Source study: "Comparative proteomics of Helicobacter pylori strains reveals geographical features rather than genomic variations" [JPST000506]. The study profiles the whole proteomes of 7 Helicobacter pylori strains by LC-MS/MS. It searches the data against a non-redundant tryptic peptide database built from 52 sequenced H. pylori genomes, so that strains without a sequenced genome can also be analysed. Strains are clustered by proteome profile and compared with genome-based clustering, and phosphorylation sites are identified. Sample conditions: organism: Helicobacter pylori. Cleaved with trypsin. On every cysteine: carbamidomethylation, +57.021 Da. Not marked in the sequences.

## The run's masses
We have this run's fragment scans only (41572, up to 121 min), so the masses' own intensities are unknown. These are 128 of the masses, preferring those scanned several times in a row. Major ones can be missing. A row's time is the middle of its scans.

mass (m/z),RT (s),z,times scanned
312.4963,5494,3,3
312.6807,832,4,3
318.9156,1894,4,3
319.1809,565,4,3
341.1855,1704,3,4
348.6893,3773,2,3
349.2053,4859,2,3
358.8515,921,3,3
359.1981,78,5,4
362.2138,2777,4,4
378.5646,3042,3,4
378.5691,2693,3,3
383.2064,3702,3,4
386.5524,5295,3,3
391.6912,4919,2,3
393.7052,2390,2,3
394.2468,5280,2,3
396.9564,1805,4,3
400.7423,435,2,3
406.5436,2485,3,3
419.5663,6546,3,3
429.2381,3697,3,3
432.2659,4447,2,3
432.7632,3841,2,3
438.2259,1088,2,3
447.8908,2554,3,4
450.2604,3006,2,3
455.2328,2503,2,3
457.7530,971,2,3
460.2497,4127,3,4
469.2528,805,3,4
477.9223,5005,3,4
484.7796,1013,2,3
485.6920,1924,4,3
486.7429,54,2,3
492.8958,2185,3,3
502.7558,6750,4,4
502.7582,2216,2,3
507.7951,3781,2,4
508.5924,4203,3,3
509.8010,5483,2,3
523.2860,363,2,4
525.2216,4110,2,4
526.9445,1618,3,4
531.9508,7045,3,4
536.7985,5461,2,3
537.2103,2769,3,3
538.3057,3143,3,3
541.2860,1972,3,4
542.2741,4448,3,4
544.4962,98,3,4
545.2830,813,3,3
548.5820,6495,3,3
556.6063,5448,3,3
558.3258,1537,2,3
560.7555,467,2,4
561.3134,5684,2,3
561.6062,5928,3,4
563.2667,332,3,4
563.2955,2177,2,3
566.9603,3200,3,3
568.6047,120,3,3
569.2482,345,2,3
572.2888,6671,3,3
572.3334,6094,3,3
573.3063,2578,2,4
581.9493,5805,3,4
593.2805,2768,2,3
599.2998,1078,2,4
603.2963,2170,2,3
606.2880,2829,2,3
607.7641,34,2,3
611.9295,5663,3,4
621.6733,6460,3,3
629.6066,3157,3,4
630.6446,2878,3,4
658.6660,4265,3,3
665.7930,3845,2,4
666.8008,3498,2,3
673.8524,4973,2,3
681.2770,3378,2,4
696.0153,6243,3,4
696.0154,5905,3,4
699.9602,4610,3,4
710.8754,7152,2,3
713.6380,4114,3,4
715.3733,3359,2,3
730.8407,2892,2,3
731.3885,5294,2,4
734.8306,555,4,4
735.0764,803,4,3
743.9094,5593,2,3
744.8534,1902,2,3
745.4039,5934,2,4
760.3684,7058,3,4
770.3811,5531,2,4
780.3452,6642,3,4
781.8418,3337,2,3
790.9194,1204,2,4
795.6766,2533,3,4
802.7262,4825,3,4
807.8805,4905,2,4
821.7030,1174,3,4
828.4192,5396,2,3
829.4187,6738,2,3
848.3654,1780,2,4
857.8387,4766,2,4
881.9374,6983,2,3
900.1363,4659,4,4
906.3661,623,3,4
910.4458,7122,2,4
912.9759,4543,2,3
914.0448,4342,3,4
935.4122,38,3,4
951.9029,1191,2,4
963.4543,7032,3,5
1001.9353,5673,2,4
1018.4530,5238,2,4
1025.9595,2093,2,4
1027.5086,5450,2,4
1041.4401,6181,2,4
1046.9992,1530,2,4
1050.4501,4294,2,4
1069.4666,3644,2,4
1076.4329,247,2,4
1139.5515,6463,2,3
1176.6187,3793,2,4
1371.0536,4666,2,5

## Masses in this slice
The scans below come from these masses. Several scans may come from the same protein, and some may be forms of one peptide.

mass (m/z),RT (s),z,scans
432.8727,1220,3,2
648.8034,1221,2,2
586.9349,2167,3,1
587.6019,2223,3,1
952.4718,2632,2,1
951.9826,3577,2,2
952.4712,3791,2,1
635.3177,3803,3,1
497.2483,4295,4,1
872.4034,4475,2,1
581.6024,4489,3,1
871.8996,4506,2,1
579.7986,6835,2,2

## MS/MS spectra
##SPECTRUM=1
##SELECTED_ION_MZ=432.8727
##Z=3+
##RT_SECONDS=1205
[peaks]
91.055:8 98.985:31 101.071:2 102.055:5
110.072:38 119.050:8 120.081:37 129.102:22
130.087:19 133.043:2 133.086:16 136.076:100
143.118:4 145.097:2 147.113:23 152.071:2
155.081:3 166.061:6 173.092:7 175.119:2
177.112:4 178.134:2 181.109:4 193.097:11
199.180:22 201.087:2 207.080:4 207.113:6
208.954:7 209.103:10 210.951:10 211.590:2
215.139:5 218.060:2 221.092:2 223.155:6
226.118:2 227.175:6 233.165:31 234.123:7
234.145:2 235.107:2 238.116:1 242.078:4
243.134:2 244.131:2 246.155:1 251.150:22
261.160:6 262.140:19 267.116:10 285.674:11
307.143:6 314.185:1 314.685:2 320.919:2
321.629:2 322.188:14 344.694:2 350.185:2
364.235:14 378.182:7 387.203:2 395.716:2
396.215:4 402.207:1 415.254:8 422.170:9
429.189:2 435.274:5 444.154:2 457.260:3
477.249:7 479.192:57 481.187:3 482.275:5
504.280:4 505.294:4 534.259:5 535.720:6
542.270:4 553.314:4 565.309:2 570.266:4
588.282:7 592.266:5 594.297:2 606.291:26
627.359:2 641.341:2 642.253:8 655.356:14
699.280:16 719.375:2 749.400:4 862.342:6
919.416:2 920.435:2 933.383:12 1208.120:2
Top hit: ILHAYGYGCDK (0.99)
Ions assigned:
147.113,y1
262.140,y2
422.170,y3
211.590,y3++
479.192,y4
642.253,y5
321.629,y5++
699.280,y6
862.342,y7
933.383,y8
535.720,y9++
592.266,y10++
227.175,b2
364.235,b3
435.274,b4
655.356,b6
129.102,y1-H2O
130.087,y1-NH3
244.131,y2-H2O
199.180,a2
627.359,a6
181.109,int. HA-CO
193.097,int. YG-CO
207.113,int. AY-CO
209.103,int. HA
218.060,int. GC
221.092,int. YG
223.155,int. LH-CO
235.107,int. AY
251.150,int. LH
322.188,int. LHA
429.189,int. HAYG
110.072,imm H
133.043,imm C(cam)
136.076,imm Y
Further peaks fit a co-eluting peptide: FIEVACK (2+, m/z 433.73): b2 261.160, y2 307.143, y3 378.182, y4 477.249, y5 606.291, y6 719.375

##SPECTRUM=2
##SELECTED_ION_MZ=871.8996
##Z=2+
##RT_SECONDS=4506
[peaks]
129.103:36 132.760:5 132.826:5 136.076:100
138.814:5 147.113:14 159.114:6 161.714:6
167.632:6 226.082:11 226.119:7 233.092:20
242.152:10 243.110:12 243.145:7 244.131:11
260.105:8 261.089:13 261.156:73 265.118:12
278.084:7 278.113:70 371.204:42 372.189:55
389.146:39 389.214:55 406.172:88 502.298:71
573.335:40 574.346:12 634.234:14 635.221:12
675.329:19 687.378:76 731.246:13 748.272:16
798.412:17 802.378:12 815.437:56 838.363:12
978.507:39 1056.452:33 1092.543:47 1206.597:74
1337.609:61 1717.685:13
Top hit: YNQMNNYQNALQNK (0.99)
Ions assigned:
147.113,y1
261.156,y2
389.214,y3
502.298,y4
573.335,y5
687.378,y6
815.437,y7
978.507,y8
1092.543,y9
278.113,b2
406.172,b3
129.103,y1-H2O
243.145,y2-H2O
244.131,y2-NH3
371.204,y3-H2O
372.189,y3-NH3
798.412,y7-NH3
260.105,b2-H2O
261.089,b2-NH3
389.146,b3-NH3
634.234,b5-NH3
748.272,b6-NH3
242.152,int. LQ
243.110,int. NQ
136.076,imm Y

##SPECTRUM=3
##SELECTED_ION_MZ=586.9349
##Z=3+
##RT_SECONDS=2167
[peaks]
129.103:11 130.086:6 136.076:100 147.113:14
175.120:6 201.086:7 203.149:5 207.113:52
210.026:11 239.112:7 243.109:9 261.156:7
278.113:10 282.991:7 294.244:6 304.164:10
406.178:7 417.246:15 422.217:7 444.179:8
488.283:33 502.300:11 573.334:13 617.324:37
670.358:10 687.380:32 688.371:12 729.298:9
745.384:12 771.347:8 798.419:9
Compared with scan 2, the neutral mass is about 16.00 Da heavier. The peaks in common include scan 2's b2, b3, y1, y2, y4, y5 and y6.
Top hit: YNQM[Oxidation]NNYQNALQNK (0.99)
Ions assigned:
147.113,y1
261.156,y2
502.300,y4
573.334,y5
687.380,y6
278.113,b2
406.178,b3
129.103,y1-H2O
130.086,y1-NH3
670.358,y6-NH3
798.419,y7-NH3
243.109,int. NQ
136.076,imm Y

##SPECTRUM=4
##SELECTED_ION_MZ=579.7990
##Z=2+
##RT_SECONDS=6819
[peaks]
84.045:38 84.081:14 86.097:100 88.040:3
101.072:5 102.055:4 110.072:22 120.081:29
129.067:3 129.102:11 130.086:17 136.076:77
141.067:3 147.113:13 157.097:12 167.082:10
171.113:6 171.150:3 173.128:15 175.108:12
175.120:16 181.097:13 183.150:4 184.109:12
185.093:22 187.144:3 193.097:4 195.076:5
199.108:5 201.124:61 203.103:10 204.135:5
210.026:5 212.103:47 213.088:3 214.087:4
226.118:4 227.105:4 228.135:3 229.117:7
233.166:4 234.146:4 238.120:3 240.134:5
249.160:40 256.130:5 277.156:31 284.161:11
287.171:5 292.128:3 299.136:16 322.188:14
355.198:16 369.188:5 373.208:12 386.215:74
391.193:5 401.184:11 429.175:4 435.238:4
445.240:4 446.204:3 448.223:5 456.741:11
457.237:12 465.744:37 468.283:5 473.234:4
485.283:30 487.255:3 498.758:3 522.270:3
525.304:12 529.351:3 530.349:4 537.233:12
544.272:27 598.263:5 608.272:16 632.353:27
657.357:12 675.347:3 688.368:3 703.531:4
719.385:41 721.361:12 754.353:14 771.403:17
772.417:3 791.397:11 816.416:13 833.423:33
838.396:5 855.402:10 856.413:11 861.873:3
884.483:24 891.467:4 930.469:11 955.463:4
Top hit: DLPNSFVPNR (0.99)
Ions assigned:
175.120,y1
386.215,y3
485.283,y4
632.353,y5
719.385,y6
833.423,y7
930.469,y8
465.744,y8++
229.117,b2
369.188,y3-NH3
456.741,y8-H2O++
457.237,y8-NH3++
88.040,a1
201.124,a2
299.136,int. PNS
446.204,int. PNSF
86.097,imm L/I
120.081,imm F

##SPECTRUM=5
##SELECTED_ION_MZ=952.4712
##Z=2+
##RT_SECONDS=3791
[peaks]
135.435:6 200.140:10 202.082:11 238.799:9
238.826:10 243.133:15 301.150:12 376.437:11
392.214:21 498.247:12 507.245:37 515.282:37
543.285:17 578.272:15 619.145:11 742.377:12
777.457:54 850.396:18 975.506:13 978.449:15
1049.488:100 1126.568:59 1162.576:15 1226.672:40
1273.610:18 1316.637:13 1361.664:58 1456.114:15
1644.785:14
Top hit: LESNVAQIAQNGTAN[Deamidated]GSTK (0.98)
Ions assigned:
392.214,y4
507.245,y5
578.272,y6
850.396,y9
978.449,y10
1049.488,y11
1162.576,y12
1361.664,y14
243.133,b2
543.285,b5
742.377,b7
1273.610,y13-NH3
1644.785,y17-NH3
515.282,a5
202.082,int. SN
301.150,int. SNV

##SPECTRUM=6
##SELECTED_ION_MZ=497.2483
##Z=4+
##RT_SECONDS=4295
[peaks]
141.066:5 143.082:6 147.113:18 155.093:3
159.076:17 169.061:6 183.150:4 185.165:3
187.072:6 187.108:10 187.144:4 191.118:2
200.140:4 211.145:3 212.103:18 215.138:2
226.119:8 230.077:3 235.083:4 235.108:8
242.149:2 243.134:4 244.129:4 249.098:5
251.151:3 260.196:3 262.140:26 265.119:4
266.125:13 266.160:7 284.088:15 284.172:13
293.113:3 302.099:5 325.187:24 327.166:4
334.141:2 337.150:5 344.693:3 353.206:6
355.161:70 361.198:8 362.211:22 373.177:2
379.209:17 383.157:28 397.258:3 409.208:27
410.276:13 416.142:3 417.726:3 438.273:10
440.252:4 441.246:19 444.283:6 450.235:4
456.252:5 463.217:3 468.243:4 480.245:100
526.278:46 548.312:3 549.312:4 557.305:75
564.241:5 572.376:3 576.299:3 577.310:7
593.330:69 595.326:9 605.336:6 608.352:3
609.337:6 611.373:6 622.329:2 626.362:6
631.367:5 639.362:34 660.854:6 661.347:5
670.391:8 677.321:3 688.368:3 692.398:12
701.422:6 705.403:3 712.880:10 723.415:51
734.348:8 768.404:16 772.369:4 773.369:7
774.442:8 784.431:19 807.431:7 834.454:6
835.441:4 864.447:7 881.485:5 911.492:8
Top hit: NANDFSQNALHSDKPSLK (0.90)
Ions assigned:
147.113,y1
260.196,y2
444.283,y4
572.376,y5
774.442,y7
911.492,y8
456.252,y8++
548.312,y10++
605.336,y11++
712.880,y13++
379.209,y7-NH3++
660.854,y12-NH3++
169.061,b2-NH3

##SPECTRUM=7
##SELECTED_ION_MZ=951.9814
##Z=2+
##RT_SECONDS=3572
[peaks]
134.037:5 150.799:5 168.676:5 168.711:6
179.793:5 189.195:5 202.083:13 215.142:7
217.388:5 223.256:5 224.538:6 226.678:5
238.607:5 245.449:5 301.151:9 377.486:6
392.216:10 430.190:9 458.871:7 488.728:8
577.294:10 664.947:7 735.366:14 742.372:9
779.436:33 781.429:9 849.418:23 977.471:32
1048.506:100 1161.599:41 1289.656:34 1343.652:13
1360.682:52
Relative to scan 5, the neutral mass is about 0.98 Da lighter. Recurring here: scan 5's b7 and y4. Moved by the same mass: that scan's y6 to 577.294, y9 to 849.418, y10 to 977.471, y11 to 1048.506, y12 to 1161.599.
Top hit: LESNVAQIAQNGTANGSTK (0.99)
Ions assigned:
392.216,y4
577.294,y6
735.366,y8
849.418,y9
977.471,y10
1048.506,y11
1161.599,y12
1289.656,y13
1360.682,y14
742.372,b7
1343.652,y14-NH3
215.142,a2
202.083,int. SN
301.151,int. SNV

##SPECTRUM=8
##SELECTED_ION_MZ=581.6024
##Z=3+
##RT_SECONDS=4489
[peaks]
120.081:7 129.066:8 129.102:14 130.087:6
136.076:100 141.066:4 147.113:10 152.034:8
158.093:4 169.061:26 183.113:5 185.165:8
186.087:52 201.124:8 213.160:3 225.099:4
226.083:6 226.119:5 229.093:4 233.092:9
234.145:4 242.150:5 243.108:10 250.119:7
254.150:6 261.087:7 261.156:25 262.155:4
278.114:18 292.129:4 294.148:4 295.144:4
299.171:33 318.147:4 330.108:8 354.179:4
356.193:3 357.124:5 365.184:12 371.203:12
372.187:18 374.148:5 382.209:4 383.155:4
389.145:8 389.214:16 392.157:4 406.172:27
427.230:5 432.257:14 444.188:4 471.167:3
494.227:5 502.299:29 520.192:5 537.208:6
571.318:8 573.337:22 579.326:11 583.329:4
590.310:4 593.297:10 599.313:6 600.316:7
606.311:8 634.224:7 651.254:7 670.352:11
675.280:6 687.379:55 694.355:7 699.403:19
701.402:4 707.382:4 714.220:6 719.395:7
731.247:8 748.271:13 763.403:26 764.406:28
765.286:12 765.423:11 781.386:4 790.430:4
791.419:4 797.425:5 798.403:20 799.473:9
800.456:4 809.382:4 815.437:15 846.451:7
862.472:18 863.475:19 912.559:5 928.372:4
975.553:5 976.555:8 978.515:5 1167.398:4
Same neutral mass as scan 2, in a different charge state and at about the same time. Recurring here: that scan's b3, y1, y2, y3, y4, y5, y6 and y7.
Top hit: YNQMNNYQNALQNK (0.99)
Ions assigned:
147.113,y1
261.156,y2
389.214,y3
502.299,y4
573.337,y5
687.379,y6
815.437,y7
278.114,b2
406.172,b3
537.208,b4
651.254,b5
129.102,y1-H2O
130.087,y1-NH3
371.203,y3-H2O
372.187,y3-NH3
670.352,y6-NH3
798.403,y7-NH3
261.087,b2-NH3
389.145,b3-NH3
634.224,b5-NH3
748.271,b6-NH3
250.119,a2
229.093,int. NN
242.150,int. LQ
243.108,int. NQ
292.129,int. YQ
356.193,int. LQN
374.148,int. NQM
392.157,int. NNY
427.230,int. QNAL
136.076,imm Y
Further peaks fit a co-eluting peptide: GQIVGIVEAM[Oxidation]K (2+, m/z 580.82): b2 186.087, y2 294.148, b3 299.171, y3 365.184, y4 494.227, y5 593.297, y7 763.403, y8 862.472, y9 975.553

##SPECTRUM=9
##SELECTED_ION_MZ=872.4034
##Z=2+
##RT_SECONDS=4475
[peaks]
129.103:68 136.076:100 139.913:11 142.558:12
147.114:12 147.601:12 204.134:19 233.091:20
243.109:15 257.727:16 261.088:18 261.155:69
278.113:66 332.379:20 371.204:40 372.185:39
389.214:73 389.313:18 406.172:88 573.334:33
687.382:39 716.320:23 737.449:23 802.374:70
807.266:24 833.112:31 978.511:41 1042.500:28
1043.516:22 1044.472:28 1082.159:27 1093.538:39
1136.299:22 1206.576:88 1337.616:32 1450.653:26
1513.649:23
Top hit: YNQMNNYQNALQNK as its M+1 isotope (0.99)
Ions assigned:
147.114,y1
261.155,y2
389.214,y3
573.334,y5
687.382,y6
978.511,y8
1206.576,y10
1337.616,y11
278.113,b2
406.172,b3
129.103,y1-H2O
371.204,y3-H2O
372.185,y3-NH3
261.088,b2-NH3
243.109,int. NQ
136.076,imm Y

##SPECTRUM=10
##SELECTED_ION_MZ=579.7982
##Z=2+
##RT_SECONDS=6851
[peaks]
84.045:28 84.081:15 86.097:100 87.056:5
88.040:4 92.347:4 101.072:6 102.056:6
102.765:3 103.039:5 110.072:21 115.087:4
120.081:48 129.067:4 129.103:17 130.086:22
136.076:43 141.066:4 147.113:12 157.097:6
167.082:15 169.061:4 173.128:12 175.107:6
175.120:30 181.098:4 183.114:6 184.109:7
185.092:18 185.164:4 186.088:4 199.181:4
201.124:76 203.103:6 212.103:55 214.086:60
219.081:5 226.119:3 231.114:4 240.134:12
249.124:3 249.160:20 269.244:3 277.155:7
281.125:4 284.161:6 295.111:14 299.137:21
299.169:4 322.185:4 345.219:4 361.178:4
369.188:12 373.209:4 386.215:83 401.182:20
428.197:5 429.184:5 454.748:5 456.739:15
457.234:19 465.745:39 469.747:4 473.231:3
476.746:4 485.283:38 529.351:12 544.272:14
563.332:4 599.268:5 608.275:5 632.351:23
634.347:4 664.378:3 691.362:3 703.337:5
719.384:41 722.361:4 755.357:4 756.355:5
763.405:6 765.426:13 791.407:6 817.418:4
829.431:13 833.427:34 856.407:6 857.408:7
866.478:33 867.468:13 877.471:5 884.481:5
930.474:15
Same precursor as scan 4. Shared peaks include scan 4's y1, y3, y4, y5, y6, y7, y8 and y8++.
Top hit: DLPNSFVPNR (0.99)
Ions assigned:
175.120,y1
386.215,y3
485.283,y4
632.351,y5
719.384,y6
833.427,y7
930.474,y8
465.745,y8++
369.188,y3-NH3
456.739,y8-H2O++
457.234,y8-NH3++
756.355,b7-NH3
88.040,a1
201.124,a2
184.109,int. PN-CO
212.103,int. PN
281.125,int. PNS-H2O
299.137,int. PNS
86.097,imm L/I
87.056,imm N
120.081,imm F
Further peaks fit a co-eluting peptide: FM[Oxidation]TTTFLQR (2+, m/z 580.79): b2 295.111, y4 563.332, y5 664.378, y6 765.426, y7 866.478

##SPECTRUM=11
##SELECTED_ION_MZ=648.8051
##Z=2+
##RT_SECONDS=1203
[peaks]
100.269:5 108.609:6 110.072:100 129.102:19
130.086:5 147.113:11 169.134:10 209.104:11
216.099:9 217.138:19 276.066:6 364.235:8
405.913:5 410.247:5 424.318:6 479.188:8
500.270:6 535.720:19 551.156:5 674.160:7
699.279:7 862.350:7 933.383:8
Same neutral mass as scan 1, at another charge and at about the same time. The peaks in common include scan 1's b3, y1, y4, y6, y7, y8 and y9++.
Top hit: ILHAYGYGCDK (0.99)
Ions assigned:
147.113,y1
479.188,y4
699.279,y6
862.350,y7
933.383,y8
535.720,y9++
364.235,b3
129.102,y1-H2O
130.086,y1-NH3
209.104,int. HA
276.066,int. CD
110.072,imm H

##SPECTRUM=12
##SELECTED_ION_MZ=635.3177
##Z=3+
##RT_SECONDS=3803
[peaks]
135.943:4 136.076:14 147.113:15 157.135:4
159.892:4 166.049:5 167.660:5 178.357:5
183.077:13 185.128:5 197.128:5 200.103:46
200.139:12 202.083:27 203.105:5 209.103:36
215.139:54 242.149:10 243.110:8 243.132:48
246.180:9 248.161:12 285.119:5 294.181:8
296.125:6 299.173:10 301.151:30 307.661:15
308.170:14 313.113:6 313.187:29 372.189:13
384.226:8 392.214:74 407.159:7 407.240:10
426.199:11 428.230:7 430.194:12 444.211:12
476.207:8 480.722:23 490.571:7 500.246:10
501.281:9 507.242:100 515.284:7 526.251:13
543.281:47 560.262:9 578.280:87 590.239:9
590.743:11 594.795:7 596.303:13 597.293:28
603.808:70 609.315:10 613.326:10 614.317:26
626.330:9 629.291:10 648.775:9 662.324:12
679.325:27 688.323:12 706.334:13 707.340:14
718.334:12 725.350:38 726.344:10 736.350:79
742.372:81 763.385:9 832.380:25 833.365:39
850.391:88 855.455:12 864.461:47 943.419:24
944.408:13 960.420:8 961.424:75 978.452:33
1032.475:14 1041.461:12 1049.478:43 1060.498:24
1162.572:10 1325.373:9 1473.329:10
Same neutral mass as scan 5, in a different charge state and at about the same time. The peaks in common include that scan's b7, y4, y5, y6, y9, y10, y11 and y12.
Top hit: LESNVAQIAQNGTAN[Deamidated]GSTK (0.99)
Ions assigned:
147.113,y1
248.161,y2
392.214,y4
507.242,y5
578.280,y6
679.325,y7
736.350,y8
850.391,y9
978.452,y10
1049.478,y11
1162.572,y12
243.132,b2
444.211,b4
543.281,b5
614.317,b6
742.372,b7
855.455,b8
560.262,y6-H2O
718.334,y8-H2O
832.380,y9-H2O
833.365,y9-NH3
961.424,y10-NH3
480.722,y10-H2O++
426.199,b4-H2O
526.251,b5-NH3
596.303,b6-H2O
597.293,b6-NH3
725.350,b7-NH3
215.139,a2
515.284,a5
157.135,int. IA-CO
185.128,int. IA
200.103,int. AQ
202.083,int. SN
242.149,int. QI
243.110,int. QN
299.173,int. VAQ
301.151,int. SNV
313.187,int. AQI
372.189,int. SNVA
384.226,int. AQIA
430.194,int. ESNV

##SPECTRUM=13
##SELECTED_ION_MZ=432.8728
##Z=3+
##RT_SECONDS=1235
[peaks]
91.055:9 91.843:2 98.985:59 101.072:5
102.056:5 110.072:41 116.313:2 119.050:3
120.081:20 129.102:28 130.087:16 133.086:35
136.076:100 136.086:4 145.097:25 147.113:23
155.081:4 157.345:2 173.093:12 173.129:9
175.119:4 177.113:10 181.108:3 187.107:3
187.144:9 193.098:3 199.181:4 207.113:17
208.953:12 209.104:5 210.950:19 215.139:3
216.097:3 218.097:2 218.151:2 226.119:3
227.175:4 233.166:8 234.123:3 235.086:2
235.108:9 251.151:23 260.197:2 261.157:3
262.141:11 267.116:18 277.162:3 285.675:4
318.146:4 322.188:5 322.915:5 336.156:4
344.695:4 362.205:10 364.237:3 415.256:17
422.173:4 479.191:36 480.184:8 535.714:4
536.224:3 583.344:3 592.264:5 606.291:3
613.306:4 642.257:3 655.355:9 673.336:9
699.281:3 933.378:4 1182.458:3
Same precursor as scan 1. The peaks in common include that scan's y2, y3, y4, y5, y6, y8, y9++ and y10++.
Top hit: ILHAYGYGCDK (0.99)
Ions assigned:
147.113,y1
262.141,y2
422.173,y3
479.191,y4
642.257,y5
699.281,y6
933.378,y8
535.714,y9++
592.264,y10++
227.175,b2
364.237,b3
655.355,b6
129.102,y1-H2O
130.087,y1-NH3
199.181,a2
322.188,int. LHA
110.072,imm H
136.076,imm Y

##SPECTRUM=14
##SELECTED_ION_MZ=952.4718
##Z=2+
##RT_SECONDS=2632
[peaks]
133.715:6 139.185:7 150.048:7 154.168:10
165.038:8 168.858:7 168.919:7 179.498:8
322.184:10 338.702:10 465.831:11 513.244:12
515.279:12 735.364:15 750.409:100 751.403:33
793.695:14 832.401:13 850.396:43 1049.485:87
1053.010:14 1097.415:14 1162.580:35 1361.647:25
The same precursor as scan 5, but 19 min earlier. A modification may sit on another residue here, which would move the fragments between the two sites. Recurring here: scan 5's y9, y11, y12 and y14.
Top hit: LESNVAQIAQN[Deamidated]GTANGSTK (0.90)
Ions assigned:
735.364,y8
850.396,y9
1049.485,y11
1162.580,y12
1361.647,y14

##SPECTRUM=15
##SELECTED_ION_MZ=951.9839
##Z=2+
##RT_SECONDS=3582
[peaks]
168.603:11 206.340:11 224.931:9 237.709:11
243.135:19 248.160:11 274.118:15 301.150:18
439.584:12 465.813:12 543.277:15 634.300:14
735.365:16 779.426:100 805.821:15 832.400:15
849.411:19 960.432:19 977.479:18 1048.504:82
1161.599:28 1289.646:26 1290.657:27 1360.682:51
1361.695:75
The same precursor as scan 7 and at about the same time. Recurring here: that scan's y8, y9, y10, y11, y12, y13 and y14.
Top hit: LESNVAQIAQNGTANGSTK (0.99)
Ions assigned:
248.160,y2
735.365,y8
849.411,y9
977.479,y10
1048.504,y11
1161.599,y12
1289.646,y13
1360.682,y14
243.135,b2
543.277,b5
960.432,y10-NH3
301.150,int. SNV
1290.657,y13 iso1
1361.695,y14 iso1

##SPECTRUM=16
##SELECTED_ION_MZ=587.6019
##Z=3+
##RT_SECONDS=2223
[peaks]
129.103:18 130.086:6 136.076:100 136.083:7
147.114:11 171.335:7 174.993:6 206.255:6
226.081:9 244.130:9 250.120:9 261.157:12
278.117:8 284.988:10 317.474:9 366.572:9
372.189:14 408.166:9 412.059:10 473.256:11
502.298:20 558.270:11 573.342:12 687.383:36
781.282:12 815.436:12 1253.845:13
Top hit: YNQM[Oxidation]NNYQNALQNK as its M+2 isotope (0.98)
Ions assigned:
147.114,y1
261.157,y2
502.298,y4
573.342,y5
687.383,y6
815.436,y7
278.117,b2
781.282,b6
129.103,y1-H2O
130.086,y1-NH3
244.130,y2-NH3
372.189,y3-NH3
250.120,a2
136.076,imm Y

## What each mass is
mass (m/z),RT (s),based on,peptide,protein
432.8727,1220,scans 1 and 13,ILHAYGYGCDK,queC
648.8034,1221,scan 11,ILHAYGYGCDK,queC
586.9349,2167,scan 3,YNQM[Oxidation]NNYQNALQNK,flgL
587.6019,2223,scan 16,YNQM[Oxidation]NNYQNALQNK as its M+2 isotope,flgL
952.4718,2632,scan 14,LESNVAQIAQN[Deamidated]GTANGSTK,a variant or close relative of flgL
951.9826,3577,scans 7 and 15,LESNVAQIAQNGTANGSTK,a variant or close relative of flgL
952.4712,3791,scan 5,LESNVAQIAQNGTAN[Deamidated]GSTK,a variant or close relative of flgL
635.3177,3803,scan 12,LESNVAQIAQNGTAN[Deamidated]GSTK,a variant or close relative of flgL
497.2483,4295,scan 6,NANDFSQNALHSDKPSLK,a variant or close relative of flgL
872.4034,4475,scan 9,YNQMNNYQNALQNK as its M+1 isotope,flgL
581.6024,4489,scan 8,YNQMNNYQNALQNK,flgL
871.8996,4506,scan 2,YNQMNNYQNALQNK,flgL
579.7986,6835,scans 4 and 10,DLPNSFVPNR,queC

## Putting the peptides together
- Scans 1, 4, 10, 11 and 13: 2 peptides of 7-cyano-7-deazaguanine synthase (queC, O25356). These scans cover residues 92-101 and 197-207 of its 226 residues.
- Scans 2, 3, 5, 6, 7, 8, 9, 12, 14, 15 and 16: 3 peptides of Flagellar hook-associated protein FlgL (flgL, A0A7K1NYG8) or of its close relatives.